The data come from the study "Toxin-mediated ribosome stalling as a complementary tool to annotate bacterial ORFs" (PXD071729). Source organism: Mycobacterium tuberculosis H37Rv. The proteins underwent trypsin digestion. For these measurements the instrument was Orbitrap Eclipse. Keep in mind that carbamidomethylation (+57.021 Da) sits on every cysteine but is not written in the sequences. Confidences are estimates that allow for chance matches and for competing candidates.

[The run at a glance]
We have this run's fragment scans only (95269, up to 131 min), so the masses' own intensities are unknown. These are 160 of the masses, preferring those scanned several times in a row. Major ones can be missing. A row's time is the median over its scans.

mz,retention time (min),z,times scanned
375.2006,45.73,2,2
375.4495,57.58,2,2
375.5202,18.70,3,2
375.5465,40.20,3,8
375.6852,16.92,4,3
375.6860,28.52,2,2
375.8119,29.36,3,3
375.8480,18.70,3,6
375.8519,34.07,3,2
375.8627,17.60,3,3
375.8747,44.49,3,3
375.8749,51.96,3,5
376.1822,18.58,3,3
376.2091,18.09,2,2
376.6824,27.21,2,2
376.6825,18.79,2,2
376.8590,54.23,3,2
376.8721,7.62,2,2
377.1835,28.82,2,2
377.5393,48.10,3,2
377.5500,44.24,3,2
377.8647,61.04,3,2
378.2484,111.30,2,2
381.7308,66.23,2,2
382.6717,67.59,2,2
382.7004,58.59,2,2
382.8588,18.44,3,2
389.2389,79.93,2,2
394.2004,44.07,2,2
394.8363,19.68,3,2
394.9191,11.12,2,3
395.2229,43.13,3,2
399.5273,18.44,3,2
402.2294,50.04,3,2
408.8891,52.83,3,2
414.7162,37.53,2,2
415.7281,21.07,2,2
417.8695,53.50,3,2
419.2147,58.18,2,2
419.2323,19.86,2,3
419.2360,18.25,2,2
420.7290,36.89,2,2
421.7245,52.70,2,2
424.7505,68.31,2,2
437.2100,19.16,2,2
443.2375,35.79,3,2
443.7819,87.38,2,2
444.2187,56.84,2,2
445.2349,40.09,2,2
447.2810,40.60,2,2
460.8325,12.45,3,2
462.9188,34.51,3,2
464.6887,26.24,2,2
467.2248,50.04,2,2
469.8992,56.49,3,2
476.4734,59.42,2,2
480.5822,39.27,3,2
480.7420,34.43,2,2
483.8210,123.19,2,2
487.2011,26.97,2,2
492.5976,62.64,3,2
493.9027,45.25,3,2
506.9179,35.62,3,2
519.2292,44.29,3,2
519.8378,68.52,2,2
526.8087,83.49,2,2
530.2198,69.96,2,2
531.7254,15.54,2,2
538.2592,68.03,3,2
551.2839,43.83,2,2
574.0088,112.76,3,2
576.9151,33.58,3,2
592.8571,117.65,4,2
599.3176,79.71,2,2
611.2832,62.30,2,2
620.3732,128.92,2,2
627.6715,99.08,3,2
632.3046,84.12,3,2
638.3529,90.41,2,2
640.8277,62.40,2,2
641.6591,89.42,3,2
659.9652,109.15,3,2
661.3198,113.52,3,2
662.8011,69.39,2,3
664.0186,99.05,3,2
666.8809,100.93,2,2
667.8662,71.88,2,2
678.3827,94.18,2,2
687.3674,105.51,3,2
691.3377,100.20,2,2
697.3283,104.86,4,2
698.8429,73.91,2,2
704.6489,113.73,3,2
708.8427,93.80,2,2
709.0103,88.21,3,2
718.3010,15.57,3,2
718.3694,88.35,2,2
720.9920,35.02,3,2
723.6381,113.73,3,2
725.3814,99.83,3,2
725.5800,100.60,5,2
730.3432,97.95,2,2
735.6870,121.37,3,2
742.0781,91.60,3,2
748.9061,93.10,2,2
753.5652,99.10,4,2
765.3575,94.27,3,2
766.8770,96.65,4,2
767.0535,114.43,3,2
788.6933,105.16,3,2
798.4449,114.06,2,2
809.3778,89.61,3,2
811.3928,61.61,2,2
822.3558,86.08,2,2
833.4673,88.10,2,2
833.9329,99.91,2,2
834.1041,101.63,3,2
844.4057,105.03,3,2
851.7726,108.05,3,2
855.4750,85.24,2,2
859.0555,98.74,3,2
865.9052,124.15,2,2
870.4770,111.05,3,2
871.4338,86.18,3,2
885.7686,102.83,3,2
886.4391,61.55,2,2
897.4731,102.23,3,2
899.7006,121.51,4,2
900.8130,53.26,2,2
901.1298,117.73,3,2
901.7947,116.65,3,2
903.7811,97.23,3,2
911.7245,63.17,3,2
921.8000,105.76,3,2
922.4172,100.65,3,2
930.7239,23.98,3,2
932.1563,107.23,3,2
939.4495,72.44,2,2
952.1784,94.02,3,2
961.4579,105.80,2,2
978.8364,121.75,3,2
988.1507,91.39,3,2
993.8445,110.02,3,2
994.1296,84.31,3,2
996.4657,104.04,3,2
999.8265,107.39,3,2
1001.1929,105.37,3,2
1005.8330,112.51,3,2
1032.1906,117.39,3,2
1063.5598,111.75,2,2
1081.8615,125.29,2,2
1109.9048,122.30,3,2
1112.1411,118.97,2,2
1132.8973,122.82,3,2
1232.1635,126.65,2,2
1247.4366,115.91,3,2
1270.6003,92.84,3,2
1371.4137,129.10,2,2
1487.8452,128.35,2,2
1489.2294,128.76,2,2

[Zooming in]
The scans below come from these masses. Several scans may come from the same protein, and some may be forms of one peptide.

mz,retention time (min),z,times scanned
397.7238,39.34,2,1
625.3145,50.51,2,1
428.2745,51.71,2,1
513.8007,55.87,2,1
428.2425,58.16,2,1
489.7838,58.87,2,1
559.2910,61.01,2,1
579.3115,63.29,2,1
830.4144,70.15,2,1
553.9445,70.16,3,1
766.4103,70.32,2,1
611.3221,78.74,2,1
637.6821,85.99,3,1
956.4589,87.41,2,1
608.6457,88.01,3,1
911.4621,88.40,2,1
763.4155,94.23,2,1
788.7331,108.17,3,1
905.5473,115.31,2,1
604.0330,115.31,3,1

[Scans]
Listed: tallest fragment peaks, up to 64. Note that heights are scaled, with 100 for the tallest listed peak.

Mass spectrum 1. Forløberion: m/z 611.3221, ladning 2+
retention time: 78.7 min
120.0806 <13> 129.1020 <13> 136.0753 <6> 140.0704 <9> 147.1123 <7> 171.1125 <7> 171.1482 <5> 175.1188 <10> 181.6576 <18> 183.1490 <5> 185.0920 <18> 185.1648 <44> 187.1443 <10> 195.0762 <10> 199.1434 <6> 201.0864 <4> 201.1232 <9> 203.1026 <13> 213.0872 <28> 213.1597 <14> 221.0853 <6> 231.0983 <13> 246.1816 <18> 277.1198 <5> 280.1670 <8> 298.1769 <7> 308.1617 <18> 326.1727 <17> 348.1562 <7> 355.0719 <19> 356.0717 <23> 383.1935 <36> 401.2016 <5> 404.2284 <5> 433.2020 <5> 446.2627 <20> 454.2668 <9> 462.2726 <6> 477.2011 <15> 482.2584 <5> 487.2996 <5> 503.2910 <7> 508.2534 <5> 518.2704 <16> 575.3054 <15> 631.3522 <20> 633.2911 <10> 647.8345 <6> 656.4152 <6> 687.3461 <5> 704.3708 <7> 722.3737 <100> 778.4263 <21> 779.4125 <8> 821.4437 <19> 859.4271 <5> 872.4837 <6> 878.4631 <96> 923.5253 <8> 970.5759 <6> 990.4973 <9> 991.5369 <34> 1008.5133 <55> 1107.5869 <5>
Candidate sequences:
* ETIGVFEAEVK	99%
Source protein: Possible transcriptional regulatory protein (Probably TetR-family) (Rv3058c, P95100)
What each peak is: 120.0806 = imm. F | 129.1020 = y1-18 | 147.1123 = y1 | 171.1125 = int IG | 201.0864 = int EA | 203.1026 = a2 | 213.0872 = b2-18 | 231.0983 = b2 | 246.1816 = y2 | 277.1198 = int FE | 326.1727 = b3-18 | 348.1562 = int FEA | 383.1935 = b4-18 | 401.2016 = b4 | 446.2627 = y4 | 477.2011 = int FEAE | 482.2584 = b5-18 | 575.3054 = y5 | 704.3708 = y6-18 | 722.3737 = y6 | 821.4437 = y7 | 878.4631 = y8 | 991.5369 = y9
Probable second peptide in the scan: LVETFLNAASR (2+, m/z 610.84): 175.1188 = y1 | 213.1597 = b2 | 404.2284 = y4 | 518.2704 = y5 | 631.3522 = y6 | 778.4263 = y7 | 1008.5133 = y9 | 1107.5869 = y10

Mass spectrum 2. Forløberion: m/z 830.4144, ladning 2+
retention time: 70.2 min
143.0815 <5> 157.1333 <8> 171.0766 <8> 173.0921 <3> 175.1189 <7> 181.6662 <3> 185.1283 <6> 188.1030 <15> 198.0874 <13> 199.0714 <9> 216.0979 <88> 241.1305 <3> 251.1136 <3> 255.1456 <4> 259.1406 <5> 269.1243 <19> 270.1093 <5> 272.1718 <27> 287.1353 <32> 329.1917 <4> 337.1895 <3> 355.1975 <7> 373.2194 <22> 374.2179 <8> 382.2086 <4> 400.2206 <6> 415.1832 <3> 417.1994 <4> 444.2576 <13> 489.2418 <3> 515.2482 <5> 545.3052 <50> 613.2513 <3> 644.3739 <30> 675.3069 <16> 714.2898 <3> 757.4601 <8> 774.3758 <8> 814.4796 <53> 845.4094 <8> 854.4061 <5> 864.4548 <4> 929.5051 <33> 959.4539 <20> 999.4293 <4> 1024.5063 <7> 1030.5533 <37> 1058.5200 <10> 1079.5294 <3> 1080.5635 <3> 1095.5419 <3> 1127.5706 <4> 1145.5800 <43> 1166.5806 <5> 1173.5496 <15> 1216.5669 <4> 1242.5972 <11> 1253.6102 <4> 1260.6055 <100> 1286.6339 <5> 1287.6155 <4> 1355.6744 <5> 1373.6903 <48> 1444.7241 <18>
Candidate sequences:
* NTALDDTDGLVTATPR	99%
Source protein: Purine nucleoside phosphorylase Rv2149c (Rv2149c, P9WKD5)
What each peak is: 173.0921 = int TA | 175.1189 = y1 | 188.1030 = a2 | 198.0874 = b2-18 | 199.0714 = b2-17 | 216.0979 = b2 | 255.1456 = y2-17 | 259.1406 = a3 | 269.1243 = b3-18 | 270.1093 = b3-17 | 272.1718 = y2 | 287.1353 = b3 | 373.2194 = y3 | 382.2086 = b4-18 | 400.2206 = b4 | 415.1832 = int ALDD | 444.2576 = y4 | 515.2482 = b5 | 545.3052 = y5 | 613.2513 = b6-17 | 644.3739 = y6 | 714.2898 = b7-17 | 757.4601 = y7 | 814.4796 = y8 | 929.5051 = y9 | 999.4293 = b10-17 | 1030.5533 = y10 | 1127.5706 = y11-18 | 1145.5800 = y11 | 1216.5669 = b12 | 1242.5972 = y12-18 | 1260.6055 = y12 | 1287.6155 = b13 | 1355.6744 = y13-18 | 1373.6903 = y13 | 1444.7241 = y14
Probable second peptide in the scan: ALSTLDVNAVGEDAQR (2+, m/z 829.92): 185.1283 = b2 | 374.2179 = y3 | 489.2418 = y4 | 675.3069 = y6 | 774.3758 = y7 | 845.4094 = y8 | 959.4539 = y9 | 1058.5200 = y10 | 1173.5496 = y11 | 1286.6339 = y12

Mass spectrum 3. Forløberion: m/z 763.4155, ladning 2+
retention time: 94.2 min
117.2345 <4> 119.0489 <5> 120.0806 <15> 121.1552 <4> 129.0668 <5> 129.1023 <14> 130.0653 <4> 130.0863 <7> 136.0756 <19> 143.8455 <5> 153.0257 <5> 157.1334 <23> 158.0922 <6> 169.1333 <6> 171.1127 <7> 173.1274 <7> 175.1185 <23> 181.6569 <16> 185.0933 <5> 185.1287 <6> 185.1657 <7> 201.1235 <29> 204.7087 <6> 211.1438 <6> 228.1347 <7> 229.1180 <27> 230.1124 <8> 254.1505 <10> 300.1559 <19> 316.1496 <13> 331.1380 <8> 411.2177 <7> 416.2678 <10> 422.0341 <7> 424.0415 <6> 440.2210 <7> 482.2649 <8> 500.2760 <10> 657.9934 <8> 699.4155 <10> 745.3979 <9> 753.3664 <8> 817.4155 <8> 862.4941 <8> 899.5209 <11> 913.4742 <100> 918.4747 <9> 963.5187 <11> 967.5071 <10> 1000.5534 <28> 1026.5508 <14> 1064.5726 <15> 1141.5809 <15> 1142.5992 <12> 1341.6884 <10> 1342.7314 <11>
Candidate sequences:
* AISLDLPAQAEELR	90%
Source protein: Probable acyl-CoA dehydrogenase FadE22 (fadE22, I6X654)
What each peak is: 157.1334 = a2 | 158.0922 = y1-17 | 175.1185 = y1 | 185.1287 = b2 | 254.1505 = b3-18 | 316.1496 = int SLD | 482.2649 = b5-18 | 500.2760 = b5 | 745.3979 = y6 | 913.4742 = y8 | 963.5187 = b10-17 | 1026.5508 = y9 | 1141.5809 = y10 | 1341.6884 = y12

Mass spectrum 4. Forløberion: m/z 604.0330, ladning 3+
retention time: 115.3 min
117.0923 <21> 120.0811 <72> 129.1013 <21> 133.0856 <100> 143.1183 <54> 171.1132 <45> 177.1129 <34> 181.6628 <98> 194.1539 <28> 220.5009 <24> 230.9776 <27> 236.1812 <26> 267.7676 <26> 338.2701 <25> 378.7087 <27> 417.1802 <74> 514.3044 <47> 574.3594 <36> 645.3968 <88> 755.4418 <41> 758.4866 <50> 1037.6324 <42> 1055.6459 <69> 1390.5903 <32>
Candidate sequences:
* AVAPGLFVPTVIASAVVAK	90%
Source protein: Probable acyl-CoA dehydrogenase FadE22 (fadE22, I6X654)
What each peak is: 120.0811 = imm. F | 129.1013 = y1-18 | 143.1183 = a2 | 171.1132 = b2 | 514.3044 = int PGLFV | 574.3594 = y6 | 645.3968 = y7 | 755.4418 = b8 | 758.4866 = y8 | 1037.6324 = y11-18 | 1055.6459 = y11

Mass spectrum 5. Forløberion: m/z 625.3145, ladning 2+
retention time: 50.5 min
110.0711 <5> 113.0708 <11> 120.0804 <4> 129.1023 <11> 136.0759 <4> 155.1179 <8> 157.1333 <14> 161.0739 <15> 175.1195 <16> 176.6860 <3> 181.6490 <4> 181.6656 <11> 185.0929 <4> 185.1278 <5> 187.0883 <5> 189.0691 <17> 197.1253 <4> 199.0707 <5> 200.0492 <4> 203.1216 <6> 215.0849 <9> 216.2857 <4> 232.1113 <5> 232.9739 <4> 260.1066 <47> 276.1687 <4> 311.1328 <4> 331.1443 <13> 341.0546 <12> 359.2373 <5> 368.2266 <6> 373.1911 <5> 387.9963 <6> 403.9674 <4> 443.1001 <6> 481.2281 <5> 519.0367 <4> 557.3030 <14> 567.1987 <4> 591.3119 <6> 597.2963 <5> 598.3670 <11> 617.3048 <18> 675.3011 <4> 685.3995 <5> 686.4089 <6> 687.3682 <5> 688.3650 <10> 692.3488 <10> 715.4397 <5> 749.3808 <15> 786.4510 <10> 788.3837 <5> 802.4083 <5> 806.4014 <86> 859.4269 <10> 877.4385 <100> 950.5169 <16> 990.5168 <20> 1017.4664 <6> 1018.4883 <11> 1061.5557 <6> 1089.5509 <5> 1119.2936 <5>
Candidate sequences:
* GMAIAGGTSEVTR	99%
Source protein: Probable acyl-CoA dehydrogenase FadE22 (fadE22, I6X654)
What each peak is: 157.1333 = int AI-28 | 161.0739 = a2 | 175.1195 = y1 | 185.1278 = int AI | 189.0691 = b2 | 232.1113 = a3 | 260.1066 = b3 | 276.1687 = y2 | 373.1911 = b4 | 591.3119 = y5 | 692.3488 = y6 | 749.3808 = y7 | 788.3837 = y8-18 | 806.4014 = y8 | 859.4269 = y9-18 | 877.4385 = y9 | 990.5168 = y10 | 1061.5557 = y11

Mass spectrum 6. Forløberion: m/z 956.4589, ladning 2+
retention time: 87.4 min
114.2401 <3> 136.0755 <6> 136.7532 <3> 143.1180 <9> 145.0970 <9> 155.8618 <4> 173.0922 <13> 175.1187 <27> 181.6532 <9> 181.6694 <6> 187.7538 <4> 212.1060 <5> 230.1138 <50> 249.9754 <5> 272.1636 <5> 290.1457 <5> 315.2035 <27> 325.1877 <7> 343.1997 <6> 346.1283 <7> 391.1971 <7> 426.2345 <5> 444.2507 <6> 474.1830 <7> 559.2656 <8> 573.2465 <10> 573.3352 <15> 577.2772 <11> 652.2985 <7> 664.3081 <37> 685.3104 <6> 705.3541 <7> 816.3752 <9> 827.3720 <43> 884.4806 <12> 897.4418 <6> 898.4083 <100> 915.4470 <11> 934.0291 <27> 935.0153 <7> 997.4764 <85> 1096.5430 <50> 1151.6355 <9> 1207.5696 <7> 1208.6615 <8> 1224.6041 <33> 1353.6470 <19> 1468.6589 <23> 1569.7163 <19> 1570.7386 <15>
Candidate sequences:
* TAGITDEQVVAYSWTDR	99%
Source protein: Conserved protein (Rv0854, I6X9Y7)
What each peak is: 136.0755 = imm. Y | 145.0970 = a2 | 173.0922 = b2 | 175.1187 = y1 | 212.1060 = b3-18 | 230.1138 = b3 | 272.1636 = int GIT | 290.1457 = y2 | 315.2035 = a4 | 325.1877 = b4-18 | 343.1997 = b4 | 346.1283 = int TDE | 391.1971 = y3 | 426.2345 = b5-18 | 444.2507 = b5 | 474.1830 = int TDEQ | 559.2656 = b6 | 577.2772 = y4 | 664.3081 = y5 | 816.3752 = b8 | 827.3720 = y6 | 897.4418 = b9-18 | 898.4083 = y7 | 915.4470 = b9 | 997.4764 = y8 | 1096.5430 = y9 | 1207.5696 = y10-17 | 1224.6041 = y10 | 1353.6470 = y11 | 1468.6589 = y12 | 1569.7163 = y13

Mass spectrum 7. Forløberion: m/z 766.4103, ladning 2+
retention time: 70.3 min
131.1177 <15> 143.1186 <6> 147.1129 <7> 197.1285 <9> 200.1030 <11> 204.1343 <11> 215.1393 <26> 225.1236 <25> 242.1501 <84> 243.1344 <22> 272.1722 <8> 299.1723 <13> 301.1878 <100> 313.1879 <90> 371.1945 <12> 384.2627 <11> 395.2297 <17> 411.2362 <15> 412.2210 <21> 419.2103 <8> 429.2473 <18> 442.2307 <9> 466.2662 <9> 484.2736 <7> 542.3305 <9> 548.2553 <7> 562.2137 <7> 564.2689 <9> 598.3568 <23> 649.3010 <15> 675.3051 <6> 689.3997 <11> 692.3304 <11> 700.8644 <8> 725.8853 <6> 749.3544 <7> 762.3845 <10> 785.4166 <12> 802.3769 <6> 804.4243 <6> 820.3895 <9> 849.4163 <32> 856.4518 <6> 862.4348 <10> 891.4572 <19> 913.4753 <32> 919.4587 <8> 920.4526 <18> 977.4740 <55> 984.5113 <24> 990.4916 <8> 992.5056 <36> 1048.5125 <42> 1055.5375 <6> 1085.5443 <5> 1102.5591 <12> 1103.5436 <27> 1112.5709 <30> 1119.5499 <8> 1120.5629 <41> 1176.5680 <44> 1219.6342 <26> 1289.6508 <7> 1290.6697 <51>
Candidate sequences:
* IQAVQTSDFIQPGK	99%
Source protein: Putative lipoprotein LpqE (lpqE, P9WK63)
What each peak is: 147.1129 = y1 | 200.1030 = int QA | 204.1343 = y2 | 225.1236 = b2-17 | 242.1501 = b2 | 299.1723 = int QAV | 301.1878 = y3 | 313.1879 = b3 | 395.2297 = b4-17 | 411.2362 = y4-18 | 412.2210 = y4-17 | 429.2473 = y4 | 542.3305 = y5 | 689.3997 = y6 | 700.8644 = y13-18(2+) | 804.4243 = y7 | 891.4572 = y8 | 990.4916 = b9 | 992.5056 = y9 | 1102.5591 = y10-18 | 1103.5436 = y10-17 | 1120.5629 = y10 | 1219.6342 = y11 | 1290.6697 = y12
Probable second peptide in the scan: ELIGAAGASLTEM[+15.9949]PR (2+, m/z 766.39): 243.1344 = b2 | 272.1722 = y2 | 419.2103 = y3 | 484.2736 = b5 | 649.3010 = y5 | 762.3845 = y6 | 849.4163 = y7 | 920.4526 = y8 | 977.4740 = y9 | 1048.5125 = y10 | 1119.5499 = y11 | 1176.5680 = y12 | 1289.6508 = y13

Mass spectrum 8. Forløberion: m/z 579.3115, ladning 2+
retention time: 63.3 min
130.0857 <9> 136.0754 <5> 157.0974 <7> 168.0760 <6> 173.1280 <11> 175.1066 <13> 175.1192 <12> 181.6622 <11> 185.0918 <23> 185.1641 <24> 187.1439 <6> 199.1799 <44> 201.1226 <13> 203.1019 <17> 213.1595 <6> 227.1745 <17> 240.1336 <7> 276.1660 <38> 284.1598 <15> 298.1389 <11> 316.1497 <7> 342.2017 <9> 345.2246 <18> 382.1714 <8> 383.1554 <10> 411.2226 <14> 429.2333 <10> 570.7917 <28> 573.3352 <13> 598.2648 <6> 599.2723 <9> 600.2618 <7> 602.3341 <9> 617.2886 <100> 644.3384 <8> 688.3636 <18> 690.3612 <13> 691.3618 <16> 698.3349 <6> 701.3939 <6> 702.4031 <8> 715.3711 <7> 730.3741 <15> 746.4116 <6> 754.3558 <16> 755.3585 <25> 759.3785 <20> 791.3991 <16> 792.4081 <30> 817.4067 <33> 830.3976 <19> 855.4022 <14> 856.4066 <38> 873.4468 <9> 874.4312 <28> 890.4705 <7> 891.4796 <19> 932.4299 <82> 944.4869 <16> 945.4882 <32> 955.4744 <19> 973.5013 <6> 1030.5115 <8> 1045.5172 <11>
Candidate sequences:
* LIDSTPPASTR	50%
Source protein: Uncharacterized protein (ERS027661_03410, A0A655AG64), if the peptide is right
What each peak is: 175.1192 = y1 | 199.1799 = a2 | 227.1745 = b2 | 276.1660 = y2 | 342.2017 = b3 | 411.2226 = b4-18 | 429.2333 = b4 | 570.7917 = parent-17(2+)

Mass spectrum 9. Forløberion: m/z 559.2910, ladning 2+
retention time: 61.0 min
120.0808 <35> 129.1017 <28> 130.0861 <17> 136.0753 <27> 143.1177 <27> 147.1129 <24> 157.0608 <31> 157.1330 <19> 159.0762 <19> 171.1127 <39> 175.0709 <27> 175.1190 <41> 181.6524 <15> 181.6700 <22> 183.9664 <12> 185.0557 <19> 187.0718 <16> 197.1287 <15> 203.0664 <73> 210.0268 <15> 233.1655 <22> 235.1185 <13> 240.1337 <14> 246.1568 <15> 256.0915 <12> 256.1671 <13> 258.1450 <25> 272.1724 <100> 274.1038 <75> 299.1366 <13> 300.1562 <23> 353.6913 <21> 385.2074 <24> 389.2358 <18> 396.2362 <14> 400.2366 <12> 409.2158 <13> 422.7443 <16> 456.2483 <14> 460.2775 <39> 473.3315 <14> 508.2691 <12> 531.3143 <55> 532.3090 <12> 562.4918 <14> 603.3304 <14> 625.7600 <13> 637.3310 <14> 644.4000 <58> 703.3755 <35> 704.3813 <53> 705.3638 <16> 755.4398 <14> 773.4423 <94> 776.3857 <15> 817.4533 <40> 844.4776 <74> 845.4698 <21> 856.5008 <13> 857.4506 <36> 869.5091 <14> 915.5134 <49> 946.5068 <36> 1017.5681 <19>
Candidate sequences:
* SDAAEIAALEK	99%
Source protein: Probable acyl-CoA dehydrogenase FadE22 (fadE22, I6X654)
What each peak is: 129.1017 = y1-18 | 130.0861 = y1-17 | 147.1129 = y1 | 175.0709 = a2 | 185.0557 = b2-18 | 203.0664 = b2 | 256.0915 = b3-18 | 256.1671 = int IAA | 258.1450 = y2-18 | 274.1038 = b3 | 385.2074 = int AAEI | 389.2358 = y3 | 422.7443 = y8(2+) | 460.2775 = y4 | 531.3143 = y5 | 644.4000 = y6 | 773.4423 = y7 | 844.4776 = y8 | 915.5134 = y9

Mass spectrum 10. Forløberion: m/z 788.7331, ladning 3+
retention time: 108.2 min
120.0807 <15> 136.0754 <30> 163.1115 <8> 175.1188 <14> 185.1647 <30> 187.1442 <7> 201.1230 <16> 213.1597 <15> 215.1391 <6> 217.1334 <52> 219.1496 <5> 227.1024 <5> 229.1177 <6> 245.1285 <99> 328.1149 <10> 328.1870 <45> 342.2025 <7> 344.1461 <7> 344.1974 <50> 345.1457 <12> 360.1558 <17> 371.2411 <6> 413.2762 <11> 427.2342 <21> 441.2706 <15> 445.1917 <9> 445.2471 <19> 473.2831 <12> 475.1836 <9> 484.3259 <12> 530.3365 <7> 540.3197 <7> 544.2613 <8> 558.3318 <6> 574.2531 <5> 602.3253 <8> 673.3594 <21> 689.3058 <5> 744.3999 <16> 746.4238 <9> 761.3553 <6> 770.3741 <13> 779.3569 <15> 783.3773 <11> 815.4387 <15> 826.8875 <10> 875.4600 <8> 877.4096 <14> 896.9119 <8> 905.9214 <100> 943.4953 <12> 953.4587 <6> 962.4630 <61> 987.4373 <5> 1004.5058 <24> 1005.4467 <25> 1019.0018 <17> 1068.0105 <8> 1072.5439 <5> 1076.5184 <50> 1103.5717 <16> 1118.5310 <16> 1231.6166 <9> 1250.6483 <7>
Candidate sequences: unknown

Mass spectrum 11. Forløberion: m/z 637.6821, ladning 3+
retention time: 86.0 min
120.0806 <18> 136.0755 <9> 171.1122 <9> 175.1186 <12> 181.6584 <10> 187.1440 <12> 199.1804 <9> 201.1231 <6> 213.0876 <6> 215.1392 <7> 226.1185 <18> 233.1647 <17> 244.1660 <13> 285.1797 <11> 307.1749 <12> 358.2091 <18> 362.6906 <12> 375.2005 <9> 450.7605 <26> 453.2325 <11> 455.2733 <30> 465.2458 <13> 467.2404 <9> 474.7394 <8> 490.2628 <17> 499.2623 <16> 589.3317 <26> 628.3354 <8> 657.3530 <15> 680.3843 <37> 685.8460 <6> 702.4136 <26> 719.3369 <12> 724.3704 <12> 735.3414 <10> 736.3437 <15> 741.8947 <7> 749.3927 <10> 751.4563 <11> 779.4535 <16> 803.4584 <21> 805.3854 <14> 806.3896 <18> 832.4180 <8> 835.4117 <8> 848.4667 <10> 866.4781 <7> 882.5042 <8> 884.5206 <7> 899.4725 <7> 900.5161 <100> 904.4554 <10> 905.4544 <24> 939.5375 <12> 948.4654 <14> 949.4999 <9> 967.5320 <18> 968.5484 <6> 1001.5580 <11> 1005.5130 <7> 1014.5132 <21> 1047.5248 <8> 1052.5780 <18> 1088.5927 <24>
Candidate sequences:
* LASTRHIARGDTGNVSVR with an M+1 precursor	60%
Source protein: Purine nucleoside phosphorylase Rv2149c (Rv2149c, P9WKD5), if the peptide is right
What each peak is: 175.1186 = y1 | 244.1660 = a3 | 307.1749 = y6-18(2+) | 751.4563 = a7 | 779.4535 = b7 | 904.4554 = y9 | 905.4544 = y9+i

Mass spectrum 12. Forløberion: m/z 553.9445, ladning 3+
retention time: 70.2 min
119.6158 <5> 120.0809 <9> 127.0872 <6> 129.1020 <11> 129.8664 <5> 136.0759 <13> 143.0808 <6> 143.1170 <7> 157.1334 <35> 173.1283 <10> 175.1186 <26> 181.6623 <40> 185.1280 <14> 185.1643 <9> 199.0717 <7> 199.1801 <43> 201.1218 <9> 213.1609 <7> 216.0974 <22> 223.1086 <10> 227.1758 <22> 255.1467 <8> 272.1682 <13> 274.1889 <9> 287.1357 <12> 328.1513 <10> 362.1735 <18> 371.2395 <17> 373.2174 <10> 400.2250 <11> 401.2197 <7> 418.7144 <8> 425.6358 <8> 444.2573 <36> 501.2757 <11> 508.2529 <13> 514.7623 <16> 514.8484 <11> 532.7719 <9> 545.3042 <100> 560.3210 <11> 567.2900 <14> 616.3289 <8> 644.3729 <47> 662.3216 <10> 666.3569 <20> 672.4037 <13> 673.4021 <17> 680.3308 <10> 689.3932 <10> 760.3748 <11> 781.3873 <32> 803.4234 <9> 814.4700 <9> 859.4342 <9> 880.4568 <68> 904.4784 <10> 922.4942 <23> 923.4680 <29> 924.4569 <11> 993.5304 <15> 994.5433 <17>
The same neutral mass as scan 2, in a different charge state and at about the same time. Shared peaks include scan 2's b4, y1, y2, y3, y4, y5, y6 and y8.
Candidate sequences:
* NTALDDTDGLVTATPR	99%
Source protein: Purine nucleoside phosphorylase Rv2149c (Rv2149c, P9WKD5)
What each peak is: 175.1186 = y1 | 199.0717 = b2-17 | 216.0974 = b2 | 255.1467 = y2-17 | 272.1682 = y2 | 287.1357 = b3 | 373.2174 = y3 | 400.2250 = b4 | 444.2573 = y4 | 545.3042 = y5 | 644.3729 = y6 | 814.4700 = y8
Probable second peptide in the scan: LLVDVQYTR (2+, m/z 553.81): 227.1758 = b2 | 567.2900 = y4 | 666.3569 = y5 | 781.3873 = y6 | 880.4568 = y7 | 993.5304 = y8

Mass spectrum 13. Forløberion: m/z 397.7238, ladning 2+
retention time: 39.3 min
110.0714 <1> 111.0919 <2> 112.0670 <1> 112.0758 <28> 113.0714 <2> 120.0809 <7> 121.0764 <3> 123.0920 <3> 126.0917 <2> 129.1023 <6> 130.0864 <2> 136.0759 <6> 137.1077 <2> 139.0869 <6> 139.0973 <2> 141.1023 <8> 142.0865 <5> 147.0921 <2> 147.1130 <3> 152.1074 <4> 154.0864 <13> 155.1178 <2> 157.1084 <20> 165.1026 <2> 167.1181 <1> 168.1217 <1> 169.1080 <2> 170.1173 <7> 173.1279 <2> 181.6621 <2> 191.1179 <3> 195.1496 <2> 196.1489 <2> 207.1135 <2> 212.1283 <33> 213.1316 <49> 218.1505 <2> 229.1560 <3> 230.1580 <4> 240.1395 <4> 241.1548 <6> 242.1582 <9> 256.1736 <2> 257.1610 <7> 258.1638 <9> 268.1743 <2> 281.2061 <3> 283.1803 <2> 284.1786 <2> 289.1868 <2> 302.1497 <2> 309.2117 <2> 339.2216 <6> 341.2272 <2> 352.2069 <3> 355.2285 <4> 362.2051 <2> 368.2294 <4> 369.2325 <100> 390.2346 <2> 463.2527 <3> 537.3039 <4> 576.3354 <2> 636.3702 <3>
Candidate sequences:
* AFLTSQK	75%
Source protein: Probable acyl-CoA dehydrogenase FadE22 (fadE22, I6X654), if the peptide is right
What each peak is: 120.0809 = imm. F | 129.1023 = y1-18 | 130.0864 = y1-17 | 147.1130 = y1 | 191.1179 = a2 | 257.1610 = y2-18 | 362.2051 = y3 | 463.2527 = y4 | 576.3354 = y5

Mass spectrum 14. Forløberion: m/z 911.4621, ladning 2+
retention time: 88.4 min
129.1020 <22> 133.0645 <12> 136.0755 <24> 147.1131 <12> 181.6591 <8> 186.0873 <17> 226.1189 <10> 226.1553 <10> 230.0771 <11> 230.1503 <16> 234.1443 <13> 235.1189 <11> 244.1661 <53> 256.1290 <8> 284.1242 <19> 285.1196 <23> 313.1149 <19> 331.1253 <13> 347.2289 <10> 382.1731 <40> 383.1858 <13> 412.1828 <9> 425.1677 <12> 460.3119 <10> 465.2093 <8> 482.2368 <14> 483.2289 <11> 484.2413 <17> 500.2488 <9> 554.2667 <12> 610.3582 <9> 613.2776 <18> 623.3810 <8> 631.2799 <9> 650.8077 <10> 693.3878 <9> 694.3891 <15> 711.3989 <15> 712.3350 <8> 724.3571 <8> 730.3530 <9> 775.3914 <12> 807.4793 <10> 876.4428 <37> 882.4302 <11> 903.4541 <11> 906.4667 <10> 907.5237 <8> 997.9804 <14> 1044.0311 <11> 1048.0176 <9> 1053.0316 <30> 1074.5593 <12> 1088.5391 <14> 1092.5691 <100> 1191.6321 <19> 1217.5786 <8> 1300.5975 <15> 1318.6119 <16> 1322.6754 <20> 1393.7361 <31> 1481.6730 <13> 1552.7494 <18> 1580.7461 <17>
Candidate sequences:
* AGQGSVMVPISAGLATPHE	99%
Source protein: Putative lipoprotein LpqE (lpqE, P9WK63)
What each peak is: 285.1196 = y2 | 382.1731 = y3 | 465.2093 = y4-18 | 482.2368 = b6-18 | 483.2289 = y4 | 500.2488 = b6 | 554.2667 = y5 | 613.2776 = b7-18 | 631.2799 = b7 | 712.3350 = b8-18 | 724.3571 = y7 | 730.3530 = b8 | 882.4302 = y9 | 1074.5593 = y11-18 | 1092.5691 = y11 | 1191.6321 = y12 | 1322.6754 = y13

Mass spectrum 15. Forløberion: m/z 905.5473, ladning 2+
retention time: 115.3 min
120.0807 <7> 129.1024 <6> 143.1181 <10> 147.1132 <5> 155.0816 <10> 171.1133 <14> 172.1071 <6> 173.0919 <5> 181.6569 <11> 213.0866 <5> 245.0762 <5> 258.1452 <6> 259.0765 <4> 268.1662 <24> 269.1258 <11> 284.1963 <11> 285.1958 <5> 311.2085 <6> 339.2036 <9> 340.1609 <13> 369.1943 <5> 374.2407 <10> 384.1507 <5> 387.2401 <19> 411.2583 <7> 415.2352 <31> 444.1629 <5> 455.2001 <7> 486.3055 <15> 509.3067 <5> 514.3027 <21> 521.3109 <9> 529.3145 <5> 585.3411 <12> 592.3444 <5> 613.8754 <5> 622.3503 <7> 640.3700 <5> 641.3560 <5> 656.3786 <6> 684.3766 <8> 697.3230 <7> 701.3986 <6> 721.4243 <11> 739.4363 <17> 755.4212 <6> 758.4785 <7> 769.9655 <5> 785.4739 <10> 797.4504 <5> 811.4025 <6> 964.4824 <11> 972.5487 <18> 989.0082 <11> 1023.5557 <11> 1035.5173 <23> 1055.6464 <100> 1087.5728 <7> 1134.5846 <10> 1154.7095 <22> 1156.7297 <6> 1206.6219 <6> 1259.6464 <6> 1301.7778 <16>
The same neutral mass as scan 4, in a different charge state and at about the same time. The peaks in common include scan 4's b2, y8 and y11.
Candidate sequences:
* AVAPGLFVPTVIASAVVAK	90%
Source protein: Probable acyl-CoA dehydrogenase FadE22 (fadE22, I6X654)
What each peak is: 120.0807 = imm. F | 129.1024 = y1-18 | 143.1181 = a2 | 147.1132 = y1 | 171.1133 = b2 | 258.1452 = int SAV | 268.1662 = int VAP | 284.1963 = int VIA | 311.2085 = a4 | 339.2036 = b4 | 411.2583 = int PTVI | 415.2352 = int PGLF | 509.3067 = b6 | 514.3027 = int PGLFV | 656.3786 = b7 | 758.4785 = y8 | 1055.6464 = y11 | 1154.7095 = y12 | 1301.7778 = y13

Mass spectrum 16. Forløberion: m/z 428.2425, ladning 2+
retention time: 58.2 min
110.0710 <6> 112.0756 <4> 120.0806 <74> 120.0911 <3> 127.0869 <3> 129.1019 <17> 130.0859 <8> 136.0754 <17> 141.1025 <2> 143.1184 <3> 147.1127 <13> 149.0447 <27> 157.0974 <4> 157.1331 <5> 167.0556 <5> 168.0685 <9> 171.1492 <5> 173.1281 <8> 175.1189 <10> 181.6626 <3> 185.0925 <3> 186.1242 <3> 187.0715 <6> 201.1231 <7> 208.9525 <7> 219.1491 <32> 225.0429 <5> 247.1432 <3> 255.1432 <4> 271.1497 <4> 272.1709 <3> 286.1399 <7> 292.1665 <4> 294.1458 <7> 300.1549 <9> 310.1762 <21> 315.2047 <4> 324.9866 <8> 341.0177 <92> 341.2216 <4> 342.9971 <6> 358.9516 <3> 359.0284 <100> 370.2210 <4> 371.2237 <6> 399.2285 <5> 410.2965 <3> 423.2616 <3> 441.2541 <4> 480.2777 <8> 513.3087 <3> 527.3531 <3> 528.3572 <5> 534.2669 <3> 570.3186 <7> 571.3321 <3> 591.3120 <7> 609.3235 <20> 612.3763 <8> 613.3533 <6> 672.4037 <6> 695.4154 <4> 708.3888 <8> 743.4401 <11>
Candidate sequences: not identified

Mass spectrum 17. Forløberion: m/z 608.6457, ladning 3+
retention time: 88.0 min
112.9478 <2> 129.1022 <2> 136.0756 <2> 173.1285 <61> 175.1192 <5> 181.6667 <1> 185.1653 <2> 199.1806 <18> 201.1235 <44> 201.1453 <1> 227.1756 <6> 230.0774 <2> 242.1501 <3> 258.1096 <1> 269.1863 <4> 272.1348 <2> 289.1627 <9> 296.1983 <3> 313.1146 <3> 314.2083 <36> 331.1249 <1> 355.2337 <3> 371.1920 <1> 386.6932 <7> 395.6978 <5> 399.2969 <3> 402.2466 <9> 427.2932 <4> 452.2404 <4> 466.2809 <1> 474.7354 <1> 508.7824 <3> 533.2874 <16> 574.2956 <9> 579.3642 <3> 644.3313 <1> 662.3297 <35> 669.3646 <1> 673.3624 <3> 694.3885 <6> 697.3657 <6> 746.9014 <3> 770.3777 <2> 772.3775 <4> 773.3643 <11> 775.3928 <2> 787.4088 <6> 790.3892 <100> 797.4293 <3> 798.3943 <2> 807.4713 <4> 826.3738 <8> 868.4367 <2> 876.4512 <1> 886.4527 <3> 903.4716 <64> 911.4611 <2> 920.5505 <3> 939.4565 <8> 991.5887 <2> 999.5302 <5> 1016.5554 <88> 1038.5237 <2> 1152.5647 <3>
Candidate sequences: no confident match
A peptide near this m/z would explain some peaks: TVLIQEMINR (2+, m/z 608.84): 175.1192 = y1 | 201.1235 = b2 | 289.1627 = y2 | 314.2083 = b3 | 402.2466 = y3 | 427.2932 = b4 | 533.2874 = y4 | 662.3297 = y5 | 790.3892 = y6 | 903.4716 = y7 | 1016.5554 = y8

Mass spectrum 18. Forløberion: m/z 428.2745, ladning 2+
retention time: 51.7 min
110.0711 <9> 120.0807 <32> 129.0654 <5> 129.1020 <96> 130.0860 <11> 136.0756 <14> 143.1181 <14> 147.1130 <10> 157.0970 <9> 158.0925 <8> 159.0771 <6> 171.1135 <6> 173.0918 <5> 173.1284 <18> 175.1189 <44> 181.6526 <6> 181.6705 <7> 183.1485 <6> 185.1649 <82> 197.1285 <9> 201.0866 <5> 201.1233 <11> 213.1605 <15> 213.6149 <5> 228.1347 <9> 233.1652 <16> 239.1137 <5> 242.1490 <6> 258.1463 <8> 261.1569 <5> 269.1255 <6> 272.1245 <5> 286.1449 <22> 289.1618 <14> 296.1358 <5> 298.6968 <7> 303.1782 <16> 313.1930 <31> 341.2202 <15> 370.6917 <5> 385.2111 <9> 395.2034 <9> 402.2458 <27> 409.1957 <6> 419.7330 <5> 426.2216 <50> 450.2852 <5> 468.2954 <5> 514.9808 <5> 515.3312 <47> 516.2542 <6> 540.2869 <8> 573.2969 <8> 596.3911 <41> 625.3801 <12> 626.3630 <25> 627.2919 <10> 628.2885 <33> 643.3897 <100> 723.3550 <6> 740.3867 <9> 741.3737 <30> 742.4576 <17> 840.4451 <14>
Candidate sequences:
* LVQLVQR	99%
Source protein: Probable acyl-CoA dehydrogenase FadE22 (fadE22, I6X654)
What each peak is: 158.0925 = y1-17 | 175.1189 = y1 | 185.1649 = a2 | 213.1605 = b2 | 303.1782 = y2 | 341.2202 = b3 | 402.2458 = y3 | 515.3312 = y4 | 626.3630 = y5-17 | 643.3897 = y5 | 742.4576 = y6
Probable second peptide in the scan: GVDGIVLSNHGGR (3+, m/z 427.56): 157.0970 = b2 | 272.1245 = b3 | 289.1618 = y3 | 426.2216 = y4 | 740.3867 = y7

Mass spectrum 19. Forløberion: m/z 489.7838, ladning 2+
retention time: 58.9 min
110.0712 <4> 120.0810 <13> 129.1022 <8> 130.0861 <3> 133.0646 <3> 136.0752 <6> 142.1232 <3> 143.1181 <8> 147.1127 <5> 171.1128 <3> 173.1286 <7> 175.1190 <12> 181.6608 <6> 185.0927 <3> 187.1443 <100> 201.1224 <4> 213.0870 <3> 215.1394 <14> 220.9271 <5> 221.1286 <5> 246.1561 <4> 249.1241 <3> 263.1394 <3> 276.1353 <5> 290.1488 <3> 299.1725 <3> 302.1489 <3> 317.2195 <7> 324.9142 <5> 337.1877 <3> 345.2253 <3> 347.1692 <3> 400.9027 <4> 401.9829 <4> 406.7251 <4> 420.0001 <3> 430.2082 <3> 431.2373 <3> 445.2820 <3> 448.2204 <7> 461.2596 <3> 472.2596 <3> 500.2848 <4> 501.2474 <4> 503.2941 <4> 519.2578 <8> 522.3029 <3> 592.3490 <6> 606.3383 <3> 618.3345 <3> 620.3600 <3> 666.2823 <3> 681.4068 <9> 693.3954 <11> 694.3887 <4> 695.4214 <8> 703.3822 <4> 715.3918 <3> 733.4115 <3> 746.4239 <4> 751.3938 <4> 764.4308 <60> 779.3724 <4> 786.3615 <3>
Candidate sequences:
* TIATFQAVK	99%
Source protein: Probable acyl-CoA dehydrogenase FadE22 (fadE22, I6X654)
What each peak is: 120.0810 = imm. F | 129.1022 = y1-18 | 130.0861 = y1-17 | 143.1181 = int AV-28 | 147.1127 = y1 | 171.1128 = int AV | 187.1443 = a2 | 215.1394 = b2 | 221.1286 = int TF-28 | 249.1241 = int TF | 276.1353 = int FQ | 299.1725 = int QAV | 317.2195 = y3 | 445.2820 = y4 | 448.2204 = int ATFQ | 592.3490 = y5 | 693.3954 = y6 | 746.4239 = y7-18 | 764.4308 = y7

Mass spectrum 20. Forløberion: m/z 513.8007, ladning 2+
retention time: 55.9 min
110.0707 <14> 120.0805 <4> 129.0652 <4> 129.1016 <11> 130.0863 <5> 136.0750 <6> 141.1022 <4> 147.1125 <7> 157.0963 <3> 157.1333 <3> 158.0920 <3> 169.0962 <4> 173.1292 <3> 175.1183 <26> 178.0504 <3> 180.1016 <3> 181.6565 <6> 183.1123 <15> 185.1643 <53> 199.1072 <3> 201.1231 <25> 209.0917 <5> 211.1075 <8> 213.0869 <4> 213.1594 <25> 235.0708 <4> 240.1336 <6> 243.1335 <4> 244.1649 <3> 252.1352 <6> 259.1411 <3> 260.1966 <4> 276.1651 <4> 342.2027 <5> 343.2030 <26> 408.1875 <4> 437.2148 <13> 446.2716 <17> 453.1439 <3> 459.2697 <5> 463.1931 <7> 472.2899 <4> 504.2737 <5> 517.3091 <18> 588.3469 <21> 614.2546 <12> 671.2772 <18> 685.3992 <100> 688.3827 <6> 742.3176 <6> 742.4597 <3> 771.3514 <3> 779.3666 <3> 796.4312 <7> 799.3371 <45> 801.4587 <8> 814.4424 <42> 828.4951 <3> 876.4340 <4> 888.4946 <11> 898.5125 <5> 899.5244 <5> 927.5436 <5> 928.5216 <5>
Candidate sequences:
* LDIPAATAVR	99%
Source protein: Urease subunit beta (ureB, P9WFE9)
What each peak is: 158.0920 = y1-17 | 175.1183 = y1 | 201.1231 = a2 | 211.1075 = b2-18 | 240.1336 = int PAA | 342.2027 = b3 | 343.2030 = y7(2+) | 446.2716 = y4 | 517.3091 = y5 | 588.3469 = y6 | 685.3992 = y7

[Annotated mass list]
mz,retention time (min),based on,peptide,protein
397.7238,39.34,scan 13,AFLTSQK (uncertain),"fadE22, if the peptide is right"
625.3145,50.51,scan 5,GMAIAGGTSEVTR,fadE22
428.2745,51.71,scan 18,LVQLVQR,fadE22
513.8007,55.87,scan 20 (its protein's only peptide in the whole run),LDIPAATAVR,ureB (rests on one peptide)
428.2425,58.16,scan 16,unlabelled,-
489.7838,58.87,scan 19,TIATFQAVK,fadE22
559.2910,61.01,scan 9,SDAAEIAALEK,fadE22
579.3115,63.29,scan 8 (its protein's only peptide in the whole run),LIDSTPPASTR (only a guess),"Uncharacterized protein (A0A655AG64), if the peptide is right (rests on one peptide)"
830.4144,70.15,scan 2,NTALDDTDGLVTATPR,Rv2149c
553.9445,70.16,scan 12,NTALDDTDGLVTATPR,Rv2149c
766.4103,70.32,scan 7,IQAVQTSDFIQPGK,lpqE
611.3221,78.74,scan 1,ETIGVFEAEVK,Possible transcriptional regulatory protein (Probably TetR-family) (P95100)
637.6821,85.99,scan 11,LASTRHIARGDTGNVSVR with an M+1 precursor (uncertain),"Rv2149c, if the peptide is right"
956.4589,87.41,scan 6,TAGITDEQVVAYSWTDR,Conserved protein (I6X9Y7)
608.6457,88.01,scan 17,unlabelled,-
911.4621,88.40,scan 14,AGQGSVMVPISAGLATPHE,lpqE
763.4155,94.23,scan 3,AISLDLPAQAEELR,fadE22
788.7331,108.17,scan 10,unlabelled,-
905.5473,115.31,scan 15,AVAPGLFVPTVIASAVVAK,fadE22
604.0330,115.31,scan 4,AVAPGLFVPTVIASAVVAK,fadE22

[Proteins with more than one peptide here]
- Scans 3, 4, 5, 9, 15, 18 and 19: 6 peptides of Probable acyl-CoA dehydrogenase FadE22 (fadE22, I6X654). These scans cover residues 81-99, 242-250, 352-365, 370-380, 598-604 and 692-704 of its 721 residues. Scan 13 may belong here too.
- Scans 7 and 14: 2 peptides of Putative lipoprotein LpqE (lpqE, P9WK63). These scans cover residues 62-75 and 164-182 of its 182 residues.